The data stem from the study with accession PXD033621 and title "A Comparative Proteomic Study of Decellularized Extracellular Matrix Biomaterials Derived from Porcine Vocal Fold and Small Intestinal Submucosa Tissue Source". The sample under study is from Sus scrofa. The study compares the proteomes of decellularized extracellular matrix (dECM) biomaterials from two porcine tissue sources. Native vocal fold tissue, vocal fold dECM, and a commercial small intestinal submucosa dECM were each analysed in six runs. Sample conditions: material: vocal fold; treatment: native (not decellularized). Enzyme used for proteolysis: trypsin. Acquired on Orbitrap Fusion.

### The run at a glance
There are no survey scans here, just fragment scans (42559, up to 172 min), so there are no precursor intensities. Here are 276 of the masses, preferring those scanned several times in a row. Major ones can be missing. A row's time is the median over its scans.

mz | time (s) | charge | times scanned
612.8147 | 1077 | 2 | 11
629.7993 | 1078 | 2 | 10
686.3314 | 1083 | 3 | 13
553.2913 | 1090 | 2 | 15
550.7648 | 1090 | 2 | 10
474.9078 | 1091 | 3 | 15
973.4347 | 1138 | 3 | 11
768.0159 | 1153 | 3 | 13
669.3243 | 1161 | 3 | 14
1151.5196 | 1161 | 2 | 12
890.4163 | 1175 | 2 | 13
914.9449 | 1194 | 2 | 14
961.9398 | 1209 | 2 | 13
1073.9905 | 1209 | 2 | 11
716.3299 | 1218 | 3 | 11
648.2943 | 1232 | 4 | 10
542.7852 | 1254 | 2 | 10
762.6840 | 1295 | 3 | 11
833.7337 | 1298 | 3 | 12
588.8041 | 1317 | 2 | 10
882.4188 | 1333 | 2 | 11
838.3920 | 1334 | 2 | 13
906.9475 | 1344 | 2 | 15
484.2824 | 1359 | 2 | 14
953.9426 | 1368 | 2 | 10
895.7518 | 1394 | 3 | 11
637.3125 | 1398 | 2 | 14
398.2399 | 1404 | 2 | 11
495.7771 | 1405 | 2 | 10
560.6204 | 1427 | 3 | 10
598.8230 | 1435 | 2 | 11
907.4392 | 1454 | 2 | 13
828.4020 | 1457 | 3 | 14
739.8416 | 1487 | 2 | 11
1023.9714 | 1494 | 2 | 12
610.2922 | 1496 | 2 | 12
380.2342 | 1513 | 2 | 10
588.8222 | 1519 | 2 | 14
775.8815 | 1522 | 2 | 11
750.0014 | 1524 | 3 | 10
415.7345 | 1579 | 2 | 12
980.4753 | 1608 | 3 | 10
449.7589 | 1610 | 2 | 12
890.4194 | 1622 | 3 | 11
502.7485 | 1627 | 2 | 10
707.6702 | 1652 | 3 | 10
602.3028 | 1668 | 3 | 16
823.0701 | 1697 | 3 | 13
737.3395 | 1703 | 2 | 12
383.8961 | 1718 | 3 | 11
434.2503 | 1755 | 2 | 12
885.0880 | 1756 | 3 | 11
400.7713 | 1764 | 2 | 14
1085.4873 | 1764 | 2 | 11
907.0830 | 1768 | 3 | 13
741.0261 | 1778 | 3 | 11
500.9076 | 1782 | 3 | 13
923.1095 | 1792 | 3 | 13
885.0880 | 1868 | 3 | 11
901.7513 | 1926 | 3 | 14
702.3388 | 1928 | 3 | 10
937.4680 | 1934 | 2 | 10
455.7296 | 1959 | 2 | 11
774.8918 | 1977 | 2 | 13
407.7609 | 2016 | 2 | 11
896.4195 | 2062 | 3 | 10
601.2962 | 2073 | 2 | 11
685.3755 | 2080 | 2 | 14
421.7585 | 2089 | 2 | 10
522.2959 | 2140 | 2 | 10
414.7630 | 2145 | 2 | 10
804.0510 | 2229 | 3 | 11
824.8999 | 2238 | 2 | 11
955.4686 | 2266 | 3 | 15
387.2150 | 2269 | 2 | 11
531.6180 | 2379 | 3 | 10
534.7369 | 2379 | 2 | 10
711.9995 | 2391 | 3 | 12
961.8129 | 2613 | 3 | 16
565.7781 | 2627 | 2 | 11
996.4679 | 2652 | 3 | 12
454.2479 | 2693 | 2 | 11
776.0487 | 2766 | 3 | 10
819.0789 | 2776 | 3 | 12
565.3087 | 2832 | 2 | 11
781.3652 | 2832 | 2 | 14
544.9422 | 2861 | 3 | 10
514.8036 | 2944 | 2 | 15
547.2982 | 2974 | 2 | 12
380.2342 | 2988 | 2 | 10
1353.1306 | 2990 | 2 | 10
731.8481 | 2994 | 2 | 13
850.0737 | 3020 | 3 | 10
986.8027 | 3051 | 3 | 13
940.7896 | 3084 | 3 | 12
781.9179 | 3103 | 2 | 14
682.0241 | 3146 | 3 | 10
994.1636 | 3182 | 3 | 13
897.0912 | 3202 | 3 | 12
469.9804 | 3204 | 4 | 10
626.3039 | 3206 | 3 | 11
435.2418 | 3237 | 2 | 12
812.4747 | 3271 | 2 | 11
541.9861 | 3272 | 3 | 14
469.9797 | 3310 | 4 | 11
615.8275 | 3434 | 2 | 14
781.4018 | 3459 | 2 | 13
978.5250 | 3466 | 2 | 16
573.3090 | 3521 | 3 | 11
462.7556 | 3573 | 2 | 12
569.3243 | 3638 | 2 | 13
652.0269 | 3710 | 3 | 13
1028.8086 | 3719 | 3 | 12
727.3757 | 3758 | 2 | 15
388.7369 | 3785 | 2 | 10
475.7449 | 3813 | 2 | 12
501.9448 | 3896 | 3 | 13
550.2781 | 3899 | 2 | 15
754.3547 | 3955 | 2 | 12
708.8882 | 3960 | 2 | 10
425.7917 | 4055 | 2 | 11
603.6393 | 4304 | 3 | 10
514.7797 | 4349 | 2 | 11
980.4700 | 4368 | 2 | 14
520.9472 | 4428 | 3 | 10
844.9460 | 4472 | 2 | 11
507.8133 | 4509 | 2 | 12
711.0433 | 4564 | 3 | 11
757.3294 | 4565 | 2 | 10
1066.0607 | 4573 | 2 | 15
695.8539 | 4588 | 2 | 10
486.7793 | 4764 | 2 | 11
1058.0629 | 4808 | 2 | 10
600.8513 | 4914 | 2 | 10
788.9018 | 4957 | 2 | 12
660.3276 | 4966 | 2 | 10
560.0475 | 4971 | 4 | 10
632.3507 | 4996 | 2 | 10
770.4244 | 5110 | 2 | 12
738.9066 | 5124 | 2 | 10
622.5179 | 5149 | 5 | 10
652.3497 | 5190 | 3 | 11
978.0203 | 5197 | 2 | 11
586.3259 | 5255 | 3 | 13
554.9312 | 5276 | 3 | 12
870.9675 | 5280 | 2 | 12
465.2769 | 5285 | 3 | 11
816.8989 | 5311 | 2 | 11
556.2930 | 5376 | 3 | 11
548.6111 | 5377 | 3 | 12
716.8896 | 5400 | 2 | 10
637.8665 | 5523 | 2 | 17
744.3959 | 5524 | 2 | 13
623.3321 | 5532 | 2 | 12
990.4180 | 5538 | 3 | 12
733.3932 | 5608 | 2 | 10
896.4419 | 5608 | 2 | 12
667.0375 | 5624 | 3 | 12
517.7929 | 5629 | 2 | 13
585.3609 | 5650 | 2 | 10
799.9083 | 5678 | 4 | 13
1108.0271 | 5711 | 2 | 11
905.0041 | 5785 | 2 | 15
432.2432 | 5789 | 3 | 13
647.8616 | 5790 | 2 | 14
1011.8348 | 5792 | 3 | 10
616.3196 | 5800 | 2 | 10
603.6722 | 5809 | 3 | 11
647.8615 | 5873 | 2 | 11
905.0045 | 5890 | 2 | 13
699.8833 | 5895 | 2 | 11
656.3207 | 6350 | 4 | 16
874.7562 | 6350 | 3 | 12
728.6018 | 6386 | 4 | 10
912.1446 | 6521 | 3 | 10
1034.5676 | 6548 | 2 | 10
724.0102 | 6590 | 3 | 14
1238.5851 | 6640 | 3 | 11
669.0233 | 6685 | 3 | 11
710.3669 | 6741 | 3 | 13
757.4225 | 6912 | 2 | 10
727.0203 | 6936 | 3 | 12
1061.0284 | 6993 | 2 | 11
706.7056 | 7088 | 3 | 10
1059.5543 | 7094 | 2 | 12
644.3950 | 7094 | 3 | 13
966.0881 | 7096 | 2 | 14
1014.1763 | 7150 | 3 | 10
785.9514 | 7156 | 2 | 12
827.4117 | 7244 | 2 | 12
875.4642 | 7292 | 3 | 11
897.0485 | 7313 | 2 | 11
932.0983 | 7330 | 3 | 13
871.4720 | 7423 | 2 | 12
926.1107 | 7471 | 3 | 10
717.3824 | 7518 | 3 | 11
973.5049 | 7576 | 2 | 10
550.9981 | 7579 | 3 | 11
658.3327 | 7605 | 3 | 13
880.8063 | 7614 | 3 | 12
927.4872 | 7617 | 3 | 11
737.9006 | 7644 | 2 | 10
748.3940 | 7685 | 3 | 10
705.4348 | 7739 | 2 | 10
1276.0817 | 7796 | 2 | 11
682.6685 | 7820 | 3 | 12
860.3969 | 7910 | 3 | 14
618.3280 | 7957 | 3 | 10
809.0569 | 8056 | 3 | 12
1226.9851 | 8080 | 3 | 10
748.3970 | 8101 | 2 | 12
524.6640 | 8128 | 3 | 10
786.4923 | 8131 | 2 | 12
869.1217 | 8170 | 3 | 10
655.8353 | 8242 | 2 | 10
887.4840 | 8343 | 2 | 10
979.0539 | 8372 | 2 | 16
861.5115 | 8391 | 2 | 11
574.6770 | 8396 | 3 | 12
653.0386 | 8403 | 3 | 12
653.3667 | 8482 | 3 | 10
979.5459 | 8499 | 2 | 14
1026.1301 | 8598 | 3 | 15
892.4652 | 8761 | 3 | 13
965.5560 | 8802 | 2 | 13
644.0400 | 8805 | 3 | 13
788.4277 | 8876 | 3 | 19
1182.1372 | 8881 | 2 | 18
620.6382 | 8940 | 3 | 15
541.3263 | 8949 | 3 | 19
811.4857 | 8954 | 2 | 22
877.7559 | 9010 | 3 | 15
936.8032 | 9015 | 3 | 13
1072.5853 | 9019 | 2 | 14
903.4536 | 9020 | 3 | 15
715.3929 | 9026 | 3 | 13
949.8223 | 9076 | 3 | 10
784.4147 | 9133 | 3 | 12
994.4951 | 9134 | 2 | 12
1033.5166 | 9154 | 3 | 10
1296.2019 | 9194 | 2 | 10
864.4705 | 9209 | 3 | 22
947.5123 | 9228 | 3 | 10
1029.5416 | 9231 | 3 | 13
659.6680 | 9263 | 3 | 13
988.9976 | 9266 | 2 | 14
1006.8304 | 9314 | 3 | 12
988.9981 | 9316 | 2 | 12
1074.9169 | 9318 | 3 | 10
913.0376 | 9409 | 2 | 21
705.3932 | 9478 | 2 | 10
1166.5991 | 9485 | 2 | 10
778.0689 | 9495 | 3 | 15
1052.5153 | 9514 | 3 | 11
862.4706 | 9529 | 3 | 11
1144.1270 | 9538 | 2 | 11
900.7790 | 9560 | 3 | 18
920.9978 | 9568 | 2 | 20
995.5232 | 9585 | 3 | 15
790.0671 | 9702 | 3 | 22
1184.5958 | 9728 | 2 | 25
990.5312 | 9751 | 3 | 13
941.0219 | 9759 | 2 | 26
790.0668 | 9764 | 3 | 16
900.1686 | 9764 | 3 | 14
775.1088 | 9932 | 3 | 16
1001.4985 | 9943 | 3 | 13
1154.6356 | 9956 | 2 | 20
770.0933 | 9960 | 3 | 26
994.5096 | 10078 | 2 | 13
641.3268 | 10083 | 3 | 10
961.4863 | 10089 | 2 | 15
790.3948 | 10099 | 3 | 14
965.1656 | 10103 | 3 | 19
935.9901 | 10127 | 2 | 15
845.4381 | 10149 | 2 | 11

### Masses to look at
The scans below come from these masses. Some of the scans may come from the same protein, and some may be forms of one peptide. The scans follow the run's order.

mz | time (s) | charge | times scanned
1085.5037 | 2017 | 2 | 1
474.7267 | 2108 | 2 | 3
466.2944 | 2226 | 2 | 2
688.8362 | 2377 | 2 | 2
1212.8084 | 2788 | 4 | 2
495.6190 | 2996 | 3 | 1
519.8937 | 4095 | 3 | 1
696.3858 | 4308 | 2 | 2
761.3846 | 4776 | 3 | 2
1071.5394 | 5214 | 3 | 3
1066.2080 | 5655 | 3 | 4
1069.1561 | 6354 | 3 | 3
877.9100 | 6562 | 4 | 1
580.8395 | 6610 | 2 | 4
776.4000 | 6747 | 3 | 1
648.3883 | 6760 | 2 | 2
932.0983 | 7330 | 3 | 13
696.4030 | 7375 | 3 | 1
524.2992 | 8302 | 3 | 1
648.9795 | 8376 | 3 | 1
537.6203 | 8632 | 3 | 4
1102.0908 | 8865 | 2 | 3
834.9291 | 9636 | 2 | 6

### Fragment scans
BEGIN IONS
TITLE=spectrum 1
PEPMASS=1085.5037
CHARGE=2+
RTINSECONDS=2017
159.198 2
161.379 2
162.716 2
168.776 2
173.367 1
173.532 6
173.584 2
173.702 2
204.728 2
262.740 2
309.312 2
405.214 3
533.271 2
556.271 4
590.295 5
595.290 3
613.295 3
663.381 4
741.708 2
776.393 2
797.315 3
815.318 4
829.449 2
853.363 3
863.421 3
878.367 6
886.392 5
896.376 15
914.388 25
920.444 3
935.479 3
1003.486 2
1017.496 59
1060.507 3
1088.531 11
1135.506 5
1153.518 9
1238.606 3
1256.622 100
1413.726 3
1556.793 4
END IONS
Possible identities:
1. DGEGPASGSGVPAAPGSSVGQGGGSK | 0.90
Source protein: Polymeric immunoglobulin receptor (Q9N2H7)
Peaks accounted for: 405.214 y5; 533.271 y6; 590.295 y7; 776.393 y9; 797.315 b10-H2O; 815.318 b10; 863.421 y10; 886.392 a11; 896.376 b11-H2O; 914.388 b11; 920.444 y11; 1017.496 y12; 1088.531 y13; 1135.506 b14-H2O; 1153.518 b14; 1238.606 y15-H2O; 1256.622 y15; 1556.793 y19

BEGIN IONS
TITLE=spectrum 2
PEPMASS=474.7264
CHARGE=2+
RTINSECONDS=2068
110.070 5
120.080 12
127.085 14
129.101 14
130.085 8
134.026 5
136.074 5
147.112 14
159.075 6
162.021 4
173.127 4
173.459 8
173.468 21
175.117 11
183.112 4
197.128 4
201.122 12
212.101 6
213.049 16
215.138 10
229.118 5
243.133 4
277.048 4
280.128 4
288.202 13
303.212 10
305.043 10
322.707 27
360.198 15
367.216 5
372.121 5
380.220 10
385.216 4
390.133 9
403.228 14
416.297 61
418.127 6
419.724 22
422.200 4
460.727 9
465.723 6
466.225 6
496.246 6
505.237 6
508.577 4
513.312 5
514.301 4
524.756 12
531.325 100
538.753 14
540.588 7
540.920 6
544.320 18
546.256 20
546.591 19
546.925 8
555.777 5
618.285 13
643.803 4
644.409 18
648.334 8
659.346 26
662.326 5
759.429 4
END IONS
Possible identities:
1. (fo)-C(cm)DIDIRK | 0.90
Source protein: Actin, alpha skeletal muscle (ACTA1, P68137)
Peaks accounted for: 129.101 y1-H2O; 130.085 y1-NH3; 147.112 y1; 162.021 a1; 201.122 DI-CO internal; 229.118 DI internal; 277.048 a2; 303.212 y2; 305.043 b2; 322.707 y5 2+; 380.220 y6 2+; 385.216 DIR internal; 390.133 a3; 416.297 y3; 418.127 b3; 465.723 p-H2O 2+; 466.225 p-H2O 2+ isotope; 513.312 y4-H2O; 514.301 y4-NH3; 531.325 y4; 644.409 y5; 759.429 y6

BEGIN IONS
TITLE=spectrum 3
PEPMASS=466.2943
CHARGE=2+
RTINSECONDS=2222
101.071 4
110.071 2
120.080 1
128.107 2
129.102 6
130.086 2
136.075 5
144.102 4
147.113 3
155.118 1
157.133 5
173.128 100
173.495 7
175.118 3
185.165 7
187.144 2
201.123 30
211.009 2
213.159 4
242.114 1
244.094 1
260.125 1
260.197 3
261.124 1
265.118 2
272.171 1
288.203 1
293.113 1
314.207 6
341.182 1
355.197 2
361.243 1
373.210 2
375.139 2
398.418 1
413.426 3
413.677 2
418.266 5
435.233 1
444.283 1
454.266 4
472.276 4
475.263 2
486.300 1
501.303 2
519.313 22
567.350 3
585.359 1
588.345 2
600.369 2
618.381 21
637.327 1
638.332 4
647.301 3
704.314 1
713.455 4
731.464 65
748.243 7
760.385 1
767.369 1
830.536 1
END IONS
Possible identities:
1. TVLVTGTIK | 0.99
Source protein: Superoxide dismutase [Cu-Zn] (SOD1, P04178)
Peaks accounted for: 129.102 y1-H2O; 130.086 y1-NH3; 147.113 y1; 173.128 a2; 185.165 VL-CO internal; 201.123 b2; 213.159 VL internal; 242.114 TGT-H2O internal; 260.125 TGT internal; 260.197 y2; 314.207 b3; 361.243 y3; 373.210 TGTI internal; 418.266 y4; 501.303 y5-H2O; 519.313 y5; 600.369 y6-H2O; 618.381 y6; 713.455 y7-H2O; 731.464 y7; 830.536 y8

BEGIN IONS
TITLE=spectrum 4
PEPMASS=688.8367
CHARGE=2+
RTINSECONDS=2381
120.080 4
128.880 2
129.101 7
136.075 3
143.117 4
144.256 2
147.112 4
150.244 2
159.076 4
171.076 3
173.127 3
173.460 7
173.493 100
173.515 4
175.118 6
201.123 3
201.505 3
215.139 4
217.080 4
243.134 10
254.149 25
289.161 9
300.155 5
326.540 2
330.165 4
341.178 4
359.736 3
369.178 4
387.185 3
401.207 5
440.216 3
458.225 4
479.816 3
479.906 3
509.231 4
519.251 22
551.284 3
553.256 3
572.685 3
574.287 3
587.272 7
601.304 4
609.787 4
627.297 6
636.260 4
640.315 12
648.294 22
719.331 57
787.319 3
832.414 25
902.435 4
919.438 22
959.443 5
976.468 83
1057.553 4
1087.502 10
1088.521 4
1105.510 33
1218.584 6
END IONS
Possible identities:
1. ASLEGSLAETENR | 0.99
Source protein: Keratin, type I cytoskeletal 17 (A0A8D1J6T2) (or a close relative)
Peaks accounted for: 159.076 b2; 173.127 SL-CO internal; 175.118 y1; 201.123 SL internal; 215.139 LE-CO internal; 243.134 LE internal; 254.149 b3-H2O; 289.161 y2; 300.155 LEG internal; 330.165 SLE internal; 387.185 SLEG internal; 440.216 b5-H2O; 458.225 b5; 519.251 y4; 553.256 y10 2+; 648.294 y5; 719.331 y6; 832.414 y7; 919.438 y8; 959.443 y9-NH3; 976.468 y9; 1087.502 y10-H2O; 1105.510 y10; 1218.584 y11

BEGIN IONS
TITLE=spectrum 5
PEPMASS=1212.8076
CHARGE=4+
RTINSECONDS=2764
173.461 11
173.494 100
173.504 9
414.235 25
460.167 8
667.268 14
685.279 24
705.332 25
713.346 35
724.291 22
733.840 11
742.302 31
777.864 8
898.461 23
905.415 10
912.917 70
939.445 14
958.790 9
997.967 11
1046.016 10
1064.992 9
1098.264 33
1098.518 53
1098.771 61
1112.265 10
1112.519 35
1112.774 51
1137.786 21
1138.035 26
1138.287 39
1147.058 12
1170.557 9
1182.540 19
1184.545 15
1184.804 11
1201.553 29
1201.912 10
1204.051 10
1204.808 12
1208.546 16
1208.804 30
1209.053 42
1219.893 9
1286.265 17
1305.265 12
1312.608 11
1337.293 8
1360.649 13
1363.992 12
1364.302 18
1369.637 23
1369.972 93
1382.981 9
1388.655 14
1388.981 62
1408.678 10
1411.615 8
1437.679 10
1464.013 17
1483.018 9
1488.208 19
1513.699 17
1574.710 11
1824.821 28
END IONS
Possible identities: not identified

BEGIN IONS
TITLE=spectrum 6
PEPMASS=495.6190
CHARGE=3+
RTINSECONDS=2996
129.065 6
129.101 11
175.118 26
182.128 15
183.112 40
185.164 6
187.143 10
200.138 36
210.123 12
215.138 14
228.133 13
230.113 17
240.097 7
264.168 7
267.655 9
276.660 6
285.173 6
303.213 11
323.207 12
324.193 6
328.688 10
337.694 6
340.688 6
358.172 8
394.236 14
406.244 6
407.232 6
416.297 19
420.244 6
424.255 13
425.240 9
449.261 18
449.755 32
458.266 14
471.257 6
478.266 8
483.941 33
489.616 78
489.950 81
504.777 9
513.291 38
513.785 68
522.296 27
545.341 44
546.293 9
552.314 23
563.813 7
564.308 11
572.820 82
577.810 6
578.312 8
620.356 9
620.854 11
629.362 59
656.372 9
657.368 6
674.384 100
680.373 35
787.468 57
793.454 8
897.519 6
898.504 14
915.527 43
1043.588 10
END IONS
Possible identities:
1. QVLTQQLEELKR | 0.99
Source protein: Myosin heavy chain 13 (A0A8D2C2N1)
Peaks accounted for: 175.118 y1; 187.143 LT-CO internal; 200.138 a2; 210.123 b2-H2O; 215.138 LT internal; 228.133 b2; 230.113 TQ internal; 264.168 y4-H2O 2+; 303.213 y2; 323.207 b3-H2O; 324.193 b3-NH3; 328.688 y5-H2O 2+; 337.694 y5 2+; 358.172 TQQ internal; 394.236 y6 2+; 416.297 y3; 424.255 b4-H2O; 425.240 b4-NH3; 449.261 y7-H2O 2+; 449.755 y7-NH3 2+; 458.266 y7 2+; 471.257 LTQQ internal; 489.616 p-H2O 3+; 489.950 p-H2O 3+ isotope; 513.291 y8-H2O 2+; 513.785 y8-NH3 2+; 522.296 y8 2+; 545.341 y4; 552.314 b5-H2O; 563.813 y9-H2O 2+; 564.308 y9-NH3 2+; 572.820 y9 2+; 620.356 y10-H2O 2+; 620.854 y10-NH3 2+; 629.362 y10 2+; 656.372 y5-H2O; 674.384 y5; 680.373 b6-H2O; 787.468 y6; 793.454 b7-H2O; 897.519 y7-H2O; 898.504 y7-NH3; 915.527 y7; 1043.588 y8

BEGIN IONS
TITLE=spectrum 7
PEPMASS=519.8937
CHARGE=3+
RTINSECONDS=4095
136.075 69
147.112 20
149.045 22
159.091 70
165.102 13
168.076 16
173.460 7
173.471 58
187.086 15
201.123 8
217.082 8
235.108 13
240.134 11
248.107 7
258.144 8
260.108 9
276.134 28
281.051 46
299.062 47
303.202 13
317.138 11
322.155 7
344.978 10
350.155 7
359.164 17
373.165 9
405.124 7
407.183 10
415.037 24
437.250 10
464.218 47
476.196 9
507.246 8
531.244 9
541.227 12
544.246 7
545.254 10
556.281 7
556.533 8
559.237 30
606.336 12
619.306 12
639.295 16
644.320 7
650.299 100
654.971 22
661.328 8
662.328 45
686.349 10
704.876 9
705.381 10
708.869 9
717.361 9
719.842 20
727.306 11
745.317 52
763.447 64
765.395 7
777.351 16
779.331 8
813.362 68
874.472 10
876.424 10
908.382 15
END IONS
Possible identities:
1. KEDEGWYWC(cm)GVK | 0.99
Source protein: Polymeric immunoglobulin receptor (Q9N2H7)
Peaks accounted for: 136.075 Y immonium; 147.112 y1; 159.091 W immonium; 187.086 b3 2+; 240.134 b2-H2O; 258.144 b2; 303.202 y3; 317.138 y5-NH3 2+; 373.165 b3; 405.124 WC(cm)G internal; 407.183 y6 2+; 464.218 y4; 531.244 a5; 541.227 b5-H2O; 559.237 b5; 650.299 y5; 727.306 b6-H2O; 745.317 b6; 813.362 y6; 908.382 b7

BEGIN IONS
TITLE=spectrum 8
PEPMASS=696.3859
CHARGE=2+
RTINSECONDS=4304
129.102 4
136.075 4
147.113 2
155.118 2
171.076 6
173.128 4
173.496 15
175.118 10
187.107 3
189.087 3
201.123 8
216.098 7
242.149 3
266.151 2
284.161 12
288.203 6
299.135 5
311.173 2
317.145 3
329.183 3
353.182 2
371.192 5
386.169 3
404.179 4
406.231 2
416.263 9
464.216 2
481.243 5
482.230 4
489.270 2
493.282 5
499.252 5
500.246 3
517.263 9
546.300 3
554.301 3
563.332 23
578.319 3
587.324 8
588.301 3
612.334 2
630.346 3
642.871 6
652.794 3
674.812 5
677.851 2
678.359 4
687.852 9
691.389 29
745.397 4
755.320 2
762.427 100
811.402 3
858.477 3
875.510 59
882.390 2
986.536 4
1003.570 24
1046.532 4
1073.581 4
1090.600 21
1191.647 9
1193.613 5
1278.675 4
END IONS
Possible identities:
1. LSTSQIAQFQIR | 0.99
Source protein: Carnitine O-palmitoyltransferase 1, muscle isoform (CPT1B, Q8HY46)
Peaks accounted for: 171.076 ST-H2O internal; 173.128 a2; 175.118 y1; 189.087 ST internal; 201.123 b2; 216.098 SQ internal; 242.149 QI internal; 284.161 b3-H2O; 288.203 y2; 299.135 TSQ-H2O internal; 311.173 SQI-H2O internal; 317.145 TSQ internal; 329.183 SQI internal; 371.192 b4-H2O; 404.179 STSQ internal; 416.263 y3; 489.270 a5; 499.252 b5-H2O; 517.263 b5; 546.300 y4-NH3; 563.332 y4; 587.324 y10-H2O 2+; 612.334 b6-H2O; 630.346 b6; 691.389 y5; 745.397 y6-NH3; 762.427 y6; 858.477 y7-NH3; 875.510 y7; 986.536 y8-NH3; 1003.570 y8; 1073.581 y9-NH3; 1090.600 y9; 1191.647 y10; 1278.675 y11

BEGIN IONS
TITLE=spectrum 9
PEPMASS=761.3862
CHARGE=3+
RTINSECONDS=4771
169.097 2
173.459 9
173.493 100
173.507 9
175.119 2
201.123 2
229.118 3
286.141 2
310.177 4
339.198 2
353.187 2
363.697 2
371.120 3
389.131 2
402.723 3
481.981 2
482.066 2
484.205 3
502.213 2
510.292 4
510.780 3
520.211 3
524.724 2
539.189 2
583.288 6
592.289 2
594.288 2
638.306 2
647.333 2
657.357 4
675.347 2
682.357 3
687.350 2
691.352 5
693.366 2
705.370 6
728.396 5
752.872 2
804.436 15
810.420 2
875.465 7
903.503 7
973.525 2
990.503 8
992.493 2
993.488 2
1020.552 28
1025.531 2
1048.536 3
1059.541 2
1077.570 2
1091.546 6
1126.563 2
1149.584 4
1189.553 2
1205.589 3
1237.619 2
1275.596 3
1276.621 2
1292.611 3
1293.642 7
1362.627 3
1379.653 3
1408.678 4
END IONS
Possible identities:
1. LPAHNTAVVSSNTDFAFSLYK | 0.99
Source protein: a variant or close relative of Serpin domain-containing protein (A0A8D1CPR0)
Peaks accounted for: 310.177 y2; 353.187 b7 2+; 402.723 b8 2+; 510.292 y4; 594.288 y10-H2O 2+; 638.306 y11-NH3 2+; 657.357 y5; 687.350 b7-H2O; 705.370 b7; 728.396 y6; 804.436 b8; 875.465 y7; 903.503 b9; 973.525 b10-NH3; 990.503 y8; 992.493 y18-NH3 2+; 1059.541 b11-H2O; 1077.570 b11; 1091.546 y9; 1205.589 y10; 1275.596 y11-NH3; 1292.611 y11; 1362.627 y12-NH3; 1379.653 y12

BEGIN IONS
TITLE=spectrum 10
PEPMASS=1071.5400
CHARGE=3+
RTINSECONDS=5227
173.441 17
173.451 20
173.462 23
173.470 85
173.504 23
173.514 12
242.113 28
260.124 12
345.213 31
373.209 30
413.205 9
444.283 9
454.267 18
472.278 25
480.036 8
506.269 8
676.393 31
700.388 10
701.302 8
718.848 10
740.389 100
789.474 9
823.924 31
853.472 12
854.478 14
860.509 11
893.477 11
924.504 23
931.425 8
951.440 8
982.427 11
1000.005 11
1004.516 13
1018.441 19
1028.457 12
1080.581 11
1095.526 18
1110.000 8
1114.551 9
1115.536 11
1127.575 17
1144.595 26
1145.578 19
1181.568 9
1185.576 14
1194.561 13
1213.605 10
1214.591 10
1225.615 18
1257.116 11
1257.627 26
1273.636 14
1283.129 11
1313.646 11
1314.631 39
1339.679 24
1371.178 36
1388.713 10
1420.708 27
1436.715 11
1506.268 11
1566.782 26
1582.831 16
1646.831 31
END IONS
Possible identities:
1. TTGIVLDSGDGVTHNVPIYEGYALPHAIM(ox)R | 0.99
Source protein: Actin, alpha skeletal muscle (ACTA1, P68137)
Peaks accounted for: 242.113 b3-H2O; 260.124 b3; 345.213 a4; 373.209 b4; 444.283 a5; 454.267 b5-H2O; 472.278 b5; 676.393 y6-CH4SO; 700.388 b7; 718.848 y12 2+; 740.389 y6; 789.474 y7-CH4SO; 823.924 y14 2+; 853.472 y7; 860.509 y8-CH4SO; 924.504 y8; 1127.575 y20 2+; 1144.595 y10; 1213.605 y22 2+; 1257.116 y23 2+; 1257.627 y23 2+ isotope; 1273.636 y11; 1314.631 y24 2+; 1371.178 y25 2+; 1388.713 y26-CH4SO 2+; 1420.708 y26 2+; 1436.715 y12; 1566.782 b16; 1582.831 y14-CH4SO; 1646.831 y14

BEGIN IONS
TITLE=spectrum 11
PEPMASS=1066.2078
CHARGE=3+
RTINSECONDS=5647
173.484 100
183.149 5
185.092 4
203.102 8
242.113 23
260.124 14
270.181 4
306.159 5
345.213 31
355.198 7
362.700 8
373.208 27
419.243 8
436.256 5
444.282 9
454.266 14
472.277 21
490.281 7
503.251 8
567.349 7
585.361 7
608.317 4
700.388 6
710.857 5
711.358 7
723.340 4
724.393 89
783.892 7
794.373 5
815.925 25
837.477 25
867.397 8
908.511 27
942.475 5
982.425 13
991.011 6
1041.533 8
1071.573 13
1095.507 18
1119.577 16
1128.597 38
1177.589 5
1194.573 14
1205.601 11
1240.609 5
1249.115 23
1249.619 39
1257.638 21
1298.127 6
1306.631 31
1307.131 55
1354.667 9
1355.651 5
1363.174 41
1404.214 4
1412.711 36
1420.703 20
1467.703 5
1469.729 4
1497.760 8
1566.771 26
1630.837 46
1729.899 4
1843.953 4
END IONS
Against scan 10, the neutral mass is about 16.00 Da lighter. The peaks in common include scan 10's b3, b4, b5, b7 and b16. Moved by the same mass: that scan's y6 to 724.393, y7 to 837.477, y8 to 908.511, y10 to 1128.597, y11 to 1257.638.
Possible identities:
1. TTGIVLDSGDGVTHNVPIYEGYALPHAIMR | 0.99
Source protein: Actin, alpha skeletal muscle (ACTA1, P68137)
Peaks accounted for: 185.092 b2-H2O; 203.102 b2; 242.113 b3-H2O; 260.124 b3; 270.181 GIV internal; 306.159 y2; 345.213 a4; 355.198 b4-H2O; 362.700 y6 2+; 373.208 b4; 419.243 y3; 444.282 a5; 454.266 b5-H2O; 472.277 b5; 490.281 y4; 503.251 PIYE internal; 567.349 b6-H2O; 585.361 b6; 700.388 b7; 710.857 y12 2+; 711.358 y12 2+ isotope; 724.393 y6; 783.892 b16 2+; 815.925 y14 2+; 837.477 y7; 908.511 y8; 991.011 y17 2+; 1041.533 y18 2+; 1071.573 y9; 1119.577 y20 2+; 1128.597 y10; 1205.601 y22 2+; 1240.609 y11-NH3; 1249.115 y23 2+; 1249.619 y23 2+ isotope; 1257.638 y11; 1298.127 y24-NH3 2+; 1306.631 y24 2+; 1307.131 y24 2+ isotope; 1354.667 y25-NH3 2+; 1363.174 y25 2+; 1412.711 y26 2+; 1420.703 y12; 1467.703 b15; 1497.760 y28 2+; 1566.771 b16; 1630.837 y14; 1729.899 y15; 1843.953 y16

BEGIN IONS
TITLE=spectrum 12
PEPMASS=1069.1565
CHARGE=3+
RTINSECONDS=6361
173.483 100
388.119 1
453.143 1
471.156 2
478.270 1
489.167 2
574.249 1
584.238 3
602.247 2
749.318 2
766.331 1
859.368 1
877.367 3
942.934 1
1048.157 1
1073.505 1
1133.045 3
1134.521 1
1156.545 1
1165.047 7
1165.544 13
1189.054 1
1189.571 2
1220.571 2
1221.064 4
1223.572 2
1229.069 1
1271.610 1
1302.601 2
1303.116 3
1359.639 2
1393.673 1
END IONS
Possible identities:
1. C(cm)PETLFQPSFIGM(ox)ESAGIHETTYNSIMK | 0.90
Source protein: Actin, alpha skeletal muscle (ACTA1, P68137)
Peaks accounted for: 388.119 b3; 471.156 b4-H2O; 478.270 y4; 489.167 b4; 584.238 b5-H2O; 602.247 b5; 749.318 b6; 859.368 b7-H2O; 877.367 b7; 942.934 y17 2+; 1133.045 y21-CH4SO 2+; 1156.545 y21-NH3 2+; 1165.047 y21 2+; 1165.544 y21 2+ isotope; 1220.571 y22-NH3 2+; 1221.064 y22-NH3 2+ isotope; 1223.572 y10; 1229.069 y22 2+; 1302.601 y23 2+; 1393.673 y12

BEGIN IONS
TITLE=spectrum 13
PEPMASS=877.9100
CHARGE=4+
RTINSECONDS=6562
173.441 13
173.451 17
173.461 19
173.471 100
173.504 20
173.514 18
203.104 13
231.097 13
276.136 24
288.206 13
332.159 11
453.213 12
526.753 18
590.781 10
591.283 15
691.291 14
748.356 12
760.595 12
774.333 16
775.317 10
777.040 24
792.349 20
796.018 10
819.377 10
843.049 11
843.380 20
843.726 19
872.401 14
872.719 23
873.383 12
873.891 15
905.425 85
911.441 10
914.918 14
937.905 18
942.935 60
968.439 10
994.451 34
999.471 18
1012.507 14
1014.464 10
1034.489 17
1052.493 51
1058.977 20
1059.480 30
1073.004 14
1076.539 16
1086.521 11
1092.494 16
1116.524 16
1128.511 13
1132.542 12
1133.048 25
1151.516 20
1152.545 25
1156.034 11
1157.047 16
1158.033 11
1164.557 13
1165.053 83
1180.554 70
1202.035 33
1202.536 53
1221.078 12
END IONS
Relative to scan 12, the neutral mass is about 303.16 Da heavier. Shared peaks include that scan's y17 2+ and y21 2+. Moved by the same mass: that scan's b3 to 691.291 (b5 here), b5 to 905.425 (b7 here), b6 to 1052.493 (b8 here), b7 to 1180.554 (b9 here).
Possible identities:
1. FRC(cm)PETLFQPSFIGM(ox)ESAGIHETTYNSIMK | 0.75
2. FRC(cm)PETLFQPSFIGMESAGIHETTYNSIM(ox)K | 0.15
Too few site-determining ions to place the modification firmly.
Source protein: Actin, alpha skeletal muscle (ACTA1, P68137)
Peaks accounted for (best match): 203.104 TT internal; 231.097 ET internal; 276.136 FQ internal; 453.213 b7 2+; 526.753 b8 2+; 590.781 b9 2+; 691.291 b5; 774.333 b6-H2O; 775.317 b6-NH3; 777.040 y21 3+; 792.349 b6; 905.425 b7; 914.918 b15 2+; 942.935 y17 2+; 999.471 y18 2+; 1014.464 b17-NH3 2+; 1034.489 b8-H2O; 1052.493 b8; 1073.004 y19 2+; 1086.521 y9; 1116.524 y20 2+; 1133.048 y21-CH4SO 2+; 1156.034 y21-H2O 2+; 1165.053 y21 2+; 1180.554 b9

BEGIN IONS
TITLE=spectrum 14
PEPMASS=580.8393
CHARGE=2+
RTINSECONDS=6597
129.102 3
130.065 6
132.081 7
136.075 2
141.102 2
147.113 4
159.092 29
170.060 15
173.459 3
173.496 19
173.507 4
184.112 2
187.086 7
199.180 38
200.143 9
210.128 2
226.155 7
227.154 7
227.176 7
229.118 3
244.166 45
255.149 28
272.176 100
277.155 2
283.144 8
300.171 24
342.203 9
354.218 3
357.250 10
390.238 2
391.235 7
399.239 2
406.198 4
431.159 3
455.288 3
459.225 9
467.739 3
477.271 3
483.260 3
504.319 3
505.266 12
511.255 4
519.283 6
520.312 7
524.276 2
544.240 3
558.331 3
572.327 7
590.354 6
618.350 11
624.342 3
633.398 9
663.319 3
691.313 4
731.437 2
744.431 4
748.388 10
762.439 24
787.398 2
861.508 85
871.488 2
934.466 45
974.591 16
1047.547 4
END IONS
Possible identities:
1. WIVELYLPK | 0.99
Source protein: Serpin domain-containing protein (A0A8D1CPR0)
Peaks accounted for: 129.102 y1-H2O; 136.075 Y immonium; 147.113 y1; 159.092 W immonium; 226.155 y2-H2O; 229.118 VE internal; 244.166 y2; 272.176 a2; 277.155 LY internal; 300.171 b2; 342.203 IVE internal; 357.250 y3; 390.238 LYL internal; 399.239 b3; 406.198 ELY internal; 455.288 IVEL internal; 505.266 VELY internal; 519.283 ELYL internal; 520.312 y4; 572.327 p-NH3 2+; 633.398 y5; 744.431 y6-H2O; 762.439 y6; 861.508 y7; 974.591 y8
Probable second peptide in the scan: IIWEDIFPK [z=2] - 227.176 b2; 391.235 y3; 504.319 y4; 748.388 y6; 934.466 y7; 1047.547 y8

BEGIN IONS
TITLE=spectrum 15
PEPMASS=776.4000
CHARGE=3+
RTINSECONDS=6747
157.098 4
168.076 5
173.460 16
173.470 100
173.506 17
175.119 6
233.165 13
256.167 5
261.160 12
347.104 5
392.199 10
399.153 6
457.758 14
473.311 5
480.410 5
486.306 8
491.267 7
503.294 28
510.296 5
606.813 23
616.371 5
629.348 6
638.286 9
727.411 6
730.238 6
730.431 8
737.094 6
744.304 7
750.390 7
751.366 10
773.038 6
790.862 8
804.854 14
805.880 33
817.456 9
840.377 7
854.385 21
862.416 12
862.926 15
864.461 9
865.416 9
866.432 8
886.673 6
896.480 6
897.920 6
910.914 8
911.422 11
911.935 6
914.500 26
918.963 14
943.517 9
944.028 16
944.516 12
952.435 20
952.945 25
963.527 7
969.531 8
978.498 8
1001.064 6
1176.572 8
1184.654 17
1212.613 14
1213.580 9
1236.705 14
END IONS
Possible identities:
1. FLMVLLGPEDPHIDYNQLGR | 0.99
Source protein: Anion exchange protein (SLC4A1, A0A8D0QBD2)
Peaks accounted for: 175.119 y1; 233.165 a2; 261.160 b2; 392.199 b3; 399.153 GPED internal; 491.267 b4; 606.813 y10 2+; 750.390 y6; 805.880 y14 2+; 862.416 y15 2+; 865.416 y7; 918.963 y16 2+; 978.498 y8

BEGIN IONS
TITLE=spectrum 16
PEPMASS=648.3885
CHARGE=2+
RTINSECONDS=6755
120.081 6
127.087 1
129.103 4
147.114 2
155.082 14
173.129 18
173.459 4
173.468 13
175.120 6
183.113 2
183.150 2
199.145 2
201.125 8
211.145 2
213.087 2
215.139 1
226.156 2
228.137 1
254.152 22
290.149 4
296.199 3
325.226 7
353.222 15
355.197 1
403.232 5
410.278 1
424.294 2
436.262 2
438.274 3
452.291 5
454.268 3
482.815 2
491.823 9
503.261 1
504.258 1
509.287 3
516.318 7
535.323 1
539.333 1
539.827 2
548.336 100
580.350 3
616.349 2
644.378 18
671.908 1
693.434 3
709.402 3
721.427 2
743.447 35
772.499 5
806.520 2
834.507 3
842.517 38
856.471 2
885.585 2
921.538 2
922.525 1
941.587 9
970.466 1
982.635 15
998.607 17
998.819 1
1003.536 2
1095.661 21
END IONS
Possible identities:
1. SLPGVVVQLLDR | 0.99
Source protein: Anion exchange protein (SLC4A1, A0A8D0QBD2)
Peaks accounted for: 127.087 PG-CO internal; 155.082 PG internal; 173.129 a2; 175.120 y1; 183.113 b2-H2O; 183.150 LP-CO internal; 199.145 VV internal; 201.125 b2; 211.145 LP internal; 228.137 VQ internal; 254.152 PGV internal; 290.149 y2; 353.222 PGVV internal; 355.197 b4; 403.232 y3; 436.262 b5-H2O; 452.291 PGVVV internal; 454.268 b5; 516.318 y4; 535.323 b6-H2O; 539.333 y10-H2O 2+; 548.336 y10 2+; 580.350 PGVVVQ internal; 644.378 y5; 743.447 y6; 842.517 y7; 941.587 y8; 998.607 y9; 1095.661 y10

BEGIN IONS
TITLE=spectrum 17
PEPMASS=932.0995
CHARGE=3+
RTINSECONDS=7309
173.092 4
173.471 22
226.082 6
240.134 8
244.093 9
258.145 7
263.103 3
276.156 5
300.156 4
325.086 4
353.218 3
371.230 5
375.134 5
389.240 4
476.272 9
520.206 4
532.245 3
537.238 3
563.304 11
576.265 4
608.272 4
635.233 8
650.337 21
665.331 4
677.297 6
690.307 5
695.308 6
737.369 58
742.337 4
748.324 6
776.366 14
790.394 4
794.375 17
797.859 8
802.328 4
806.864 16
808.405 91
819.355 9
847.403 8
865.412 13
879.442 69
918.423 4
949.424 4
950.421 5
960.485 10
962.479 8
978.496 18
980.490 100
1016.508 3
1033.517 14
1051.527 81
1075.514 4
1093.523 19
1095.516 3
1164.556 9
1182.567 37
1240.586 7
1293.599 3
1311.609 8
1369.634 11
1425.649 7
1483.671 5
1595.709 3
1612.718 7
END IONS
Possible identities:
1. EKLC(cm)YVALDFENEMATAASSSSLEK | 0.99
Source protein: Actin, alpha skeletal muscle (ACTA1, P68137)
Peaks accounted for: 173.092 AT internal; 226.082 EN-H2O internal; 240.134 b2-H2O; 244.093 EN internal; 258.145 b2; 263.103 DF internal; 276.156 y2; 300.156 ALD internal; 325.086 C(cm)Y internal; 353.218 b3-H2O; 371.230 b3; 375.134 NEM internal; 389.240 y3; 476.272 y4; 520.206 FENE internal; 532.245 b4; 537.238 LC(cm)YV internal; 563.304 y5; 650.337 y6; 677.297 b5-H2O; 695.308 b5; 737.369 y7; 742.337 b12 2+; 776.366 b6-H2O; 790.394 y8-H2O; 794.375 b6; 797.859 b13-H2O 2+; 806.864 b13 2+; 808.405 y8; 847.403 b7-H2O; 865.412 b7; 879.442 y9; 949.424 b16-H2O 2+; 960.485 b8-H2O; 962.479 y10-H2O; 978.496 b8; 980.490 y10; 1033.517 y11-H2O; 1051.527 y11; 1075.514 b9-H2O; 1093.523 b9; 1164.556 y12-H2O; 1182.567 y12; 1240.586 b10; 1293.599 y13-H2O; 1311.609 y13; 1369.634 b11; 1425.649 y14; 1483.671 b12; 1612.718 b13

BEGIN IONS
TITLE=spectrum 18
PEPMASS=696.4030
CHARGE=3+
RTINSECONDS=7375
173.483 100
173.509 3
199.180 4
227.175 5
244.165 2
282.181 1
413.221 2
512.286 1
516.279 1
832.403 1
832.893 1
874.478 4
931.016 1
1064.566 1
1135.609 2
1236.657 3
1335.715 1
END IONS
Possible identities:
1. ILIPALMVTAENDLVLHPK | 0.90
Source protein: Bifunctional epoxide hydrolase 2 (EPHX2, Q6Q2C2)
Peaks accounted for: 199.180 a2; 227.175 b2; 244.165 y2; 874.478 y16 2+; 931.016 y17 2+; 1064.566 y9; 1135.609 y10; 1236.657 y11; 1335.715 y12

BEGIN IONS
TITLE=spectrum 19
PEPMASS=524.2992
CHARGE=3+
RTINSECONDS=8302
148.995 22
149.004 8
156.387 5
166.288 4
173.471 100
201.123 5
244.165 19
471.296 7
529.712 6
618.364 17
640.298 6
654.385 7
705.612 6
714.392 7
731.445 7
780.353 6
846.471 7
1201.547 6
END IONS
Possible identities:
1. QALLDLADLFQVPK | 0.90
Source protein: Carnitine O-palmitoyltransferase 1, muscle isoform (CPT1B, Q8HY46)
Peaks accounted for: 244.165 y2; 471.296 y4; 618.364 y5; 654.385 b6; 731.445 y6; 846.471 y7

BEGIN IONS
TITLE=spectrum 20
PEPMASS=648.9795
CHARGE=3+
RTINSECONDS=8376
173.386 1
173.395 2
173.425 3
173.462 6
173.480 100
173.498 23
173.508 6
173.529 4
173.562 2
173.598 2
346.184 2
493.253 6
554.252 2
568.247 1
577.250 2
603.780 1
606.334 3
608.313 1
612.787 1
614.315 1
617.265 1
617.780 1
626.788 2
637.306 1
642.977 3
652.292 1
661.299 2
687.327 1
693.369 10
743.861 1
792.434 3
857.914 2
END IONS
Possible identities:
1. ETDLLLDDSLVSLFGNR with a calcium ion in place of two protons (+37.947 Da); the site is not settled | 0.90
Source protein: Peroxiredoxin-5 (PRDX5, A0A8D0VPF4)
Peaks accounted for: 173.598 y3 2+; 346.184 y3; 493.253 y4; 606.334 y5; 642.977 p-H2O 3+; 687.327 y12 2+; 693.369 y6; 743.861 y13 2+; 792.434 y7; 857.914 y15 2+

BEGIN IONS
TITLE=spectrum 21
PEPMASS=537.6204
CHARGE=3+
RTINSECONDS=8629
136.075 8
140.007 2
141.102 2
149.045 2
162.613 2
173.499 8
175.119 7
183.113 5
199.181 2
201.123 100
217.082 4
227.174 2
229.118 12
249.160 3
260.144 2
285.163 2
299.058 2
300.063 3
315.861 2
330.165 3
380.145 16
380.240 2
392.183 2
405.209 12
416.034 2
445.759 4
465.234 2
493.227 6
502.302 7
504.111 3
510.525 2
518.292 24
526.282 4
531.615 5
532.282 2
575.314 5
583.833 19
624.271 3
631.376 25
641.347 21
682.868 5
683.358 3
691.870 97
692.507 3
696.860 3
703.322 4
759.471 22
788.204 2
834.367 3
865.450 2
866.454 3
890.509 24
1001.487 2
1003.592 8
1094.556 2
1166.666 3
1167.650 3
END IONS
Possible identities:
1. DLTDYLMKILTER | 0.99
Source protein: Actin, alpha skeletal muscle (ACTA1, P68137) (or a close relative)
Peaks accounted for: 136.075 Y immonium; 175.119 y1; 199.181 IL-CO internal; 201.123 a2; 217.082 TD internal; 227.174 IL internal; 229.118 b2; 260.144 MK internal; 330.165 b3; 380.145 TDY internal; 380.240 y6 2+; 392.183 DYL internal; 405.209 y3; 445.759 y7 2+; 493.227 LTDY internal; 502.302 y8 2+; 518.292 y4; 531.615 p-H2O 3+; 575.314 y9-NH3 2+; 583.833 y9 2+; 631.376 y5; 641.347 y10 2+; 682.868 y11-H2O 2+; 683.358 y11-NH3 2+; 691.870 y11 2+; 703.322 b6-H2O; 759.471 y6; 834.367 b7-H2O; 890.509 y7; 1003.592 y8; 1166.666 y9

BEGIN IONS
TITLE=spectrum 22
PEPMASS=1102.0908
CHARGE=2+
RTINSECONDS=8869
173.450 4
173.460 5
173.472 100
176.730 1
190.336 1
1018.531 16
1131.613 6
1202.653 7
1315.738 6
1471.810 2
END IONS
Possible identities:
1. AAVFDLDGVLALPSITTSWAR | 0.90
Source protein: Bifunctional epoxide hydrolase 2 (EPHX2, Q6Q2C2)
Peaks accounted for: 1018.531 y9; 1131.613 y10; 1202.653 y11; 1315.738 y12

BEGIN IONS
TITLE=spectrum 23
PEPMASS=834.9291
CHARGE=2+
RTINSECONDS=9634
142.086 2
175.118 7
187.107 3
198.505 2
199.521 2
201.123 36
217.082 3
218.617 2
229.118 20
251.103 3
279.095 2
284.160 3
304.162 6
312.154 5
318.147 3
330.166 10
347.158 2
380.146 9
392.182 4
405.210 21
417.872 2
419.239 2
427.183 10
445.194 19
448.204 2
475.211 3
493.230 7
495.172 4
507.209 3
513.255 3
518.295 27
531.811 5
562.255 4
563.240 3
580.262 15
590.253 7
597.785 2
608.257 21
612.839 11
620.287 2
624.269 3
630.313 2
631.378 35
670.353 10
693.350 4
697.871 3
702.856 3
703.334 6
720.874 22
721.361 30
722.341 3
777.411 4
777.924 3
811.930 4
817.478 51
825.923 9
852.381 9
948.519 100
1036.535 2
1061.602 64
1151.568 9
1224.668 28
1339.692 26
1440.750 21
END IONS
Relative to scan 21, this peptide measures about 58.00 Da heavier. The peaks in common include that scan's b2, b3, y1, y3, y4 and y5. Shifted by that mass, divided by the ion's charge: scan 21's y6 to 817.478, y7 to 948.519, y8 to 1061.602, y9 to 1224.668, y9 2+ to 612.839.
Possible identities:
1. DLTDYLMK(cm)ILTER | 0.75
Source protein: Actin, alpha skeletal muscle (ACTA1, P68137) (or a close relative), if the peptide is right
Peaks accounted for: 175.118 y1; 201.123 a2; 217.082 TD internal; 229.118 b2; 251.103 DY-CO internal; 279.095 DY internal; 304.162 y2; 312.154 b3-H2O; 318.147 MK(cm) internal; 330.166 b3; 380.146 TDY internal; 392.182 DYL internal; 405.210 y3; 427.183 b4-H2O; 445.194 b4; 493.230 LTDY internal; 518.295 y4; 580.262 a5; 608.257 b5; 612.839 y9 2+; 631.378 y5; 670.353 y10 2+; 703.334 b6-H2O; 720.874 y11 2+; 777.411 y12 2+; 817.478 y6; 825.923 p-H2O 2+; 852.381 b7; 948.519 y7; 1061.602 y8; 1151.568 b9; 1224.668 y9; 1339.692 y10; 1440.750 y11

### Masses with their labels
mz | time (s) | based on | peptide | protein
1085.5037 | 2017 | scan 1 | DGEGPASGSGVPAAPGSSVGQGGGSK | Polymeric immunoglobulin receptor (Q9N2H7)
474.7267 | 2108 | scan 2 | (fo)-C(cm)DIDIRK | ACTA1
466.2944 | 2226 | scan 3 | TVLVTGTIK | SOD1
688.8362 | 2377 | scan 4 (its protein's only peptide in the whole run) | ASLEGSLAETENR | Keratin, type I cytoskeletal 17 (A0A8D1J6T2) (or a close relative) (rests on one peptide)
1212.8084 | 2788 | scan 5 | not assigned | -
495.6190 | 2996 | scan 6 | QVLTQQLEELKR | Myosin heavy chain 13 (A0A8D2C2N1)
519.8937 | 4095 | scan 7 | KEDEGWYWC(cm)GVK | Polymeric immunoglobulin receptor (Q9N2H7)
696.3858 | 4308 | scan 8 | LSTSQIAQFQIR | CPT1B
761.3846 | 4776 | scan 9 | LPAHNTAVVSSNTDFAFSLYK | a variant or close relative of Serpin domain-containing protein (A0A8D1CPR0)
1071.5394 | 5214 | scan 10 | TTGIVLDSGDGVTHNVPIYEGYALPHAIM(ox)R | ACTA1
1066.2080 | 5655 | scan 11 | TTGIVLDSGDGVTHNVPIYEGYALPHAIMR | ACTA1
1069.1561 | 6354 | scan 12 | C(cm)PETLFQPSFIGM(ox)ESAGIHETTYNSIMK | ACTA1
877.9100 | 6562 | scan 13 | FRC(cm)PETLFQPSFIGM(ox)ESAGIHETTYNSIMK (site uncertain) | ACTA1
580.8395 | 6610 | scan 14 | WIVELYLPK | Serpin domain-containing protein (A0A8D1CPR0)
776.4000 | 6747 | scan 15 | FLMVLLGPEDPHIDYNQLGR | SLC4A1
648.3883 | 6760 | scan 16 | SLPGVVVQLLDR | SLC4A1
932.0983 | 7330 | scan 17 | EKLC(cm)YVALDFENEMATAASSSSLEK | ACTA1
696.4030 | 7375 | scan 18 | ILIPALMVTAENDLVLHPK | EPHX2
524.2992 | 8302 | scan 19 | QALLDLADLFQVPK | CPT1B
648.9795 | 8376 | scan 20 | ETDLLLDDSLVSLFGNR and a calcium ion in place of two protons (+37.947 Da), position not fixed by the fragments | PRDX5
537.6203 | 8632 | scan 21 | DLTDYLMKILTER | ACTA1 (or a close relative)
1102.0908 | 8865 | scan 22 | AAVFDLDGVLALPSITTSWAR | EPHX2
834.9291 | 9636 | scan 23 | DLTDYLMK(cm)ILTER (uncertain) | ACTA1 (or a close relative), if the peptide is right

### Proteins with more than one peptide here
- Scans 1 and 7: 2 peptides of Polymeric immunoglobulin receptor (Q9N2H7). These scans cover residues 531-542 and 607-632 of its 758 residues.
- Scans 2, 10, 11, 12, 13, 17 and 21: 6 peptides of Actin, alpha skeletal muscle (ACTA1, P68137). These scans cover residues 150-179, 186-198, 216-240 and 257-293 of its 377 residues. 1 of the peptides could also come from a close relative. Scan 23 may belong here too.
- Scans 8 and 19: 2 peptides of Carnitine O-palmitoyltransferase 1, muscle isoform (CPT1B, Q8HY46). These scans cover residues 684-695 and 756-769 of its 772 residues.
- Scans 9 and 14: 2 peptides of Serpin domain-containing protein (A0A8D1CPR0) or of its close relatives.
- Scans 15 and 16: 2 peptides of Anion exchange protein (SLC4A1, A0A8D0QBD2). These scans cover residues 139-150 and 286-305 of its 930 residues.
- Scans 18 and 22: 2 peptides of Bifunctional epoxide hydrolase 2 (EPHX2, Q6Q2C2). These scans cover residues 5-25 and 484-502 of its 555 residues.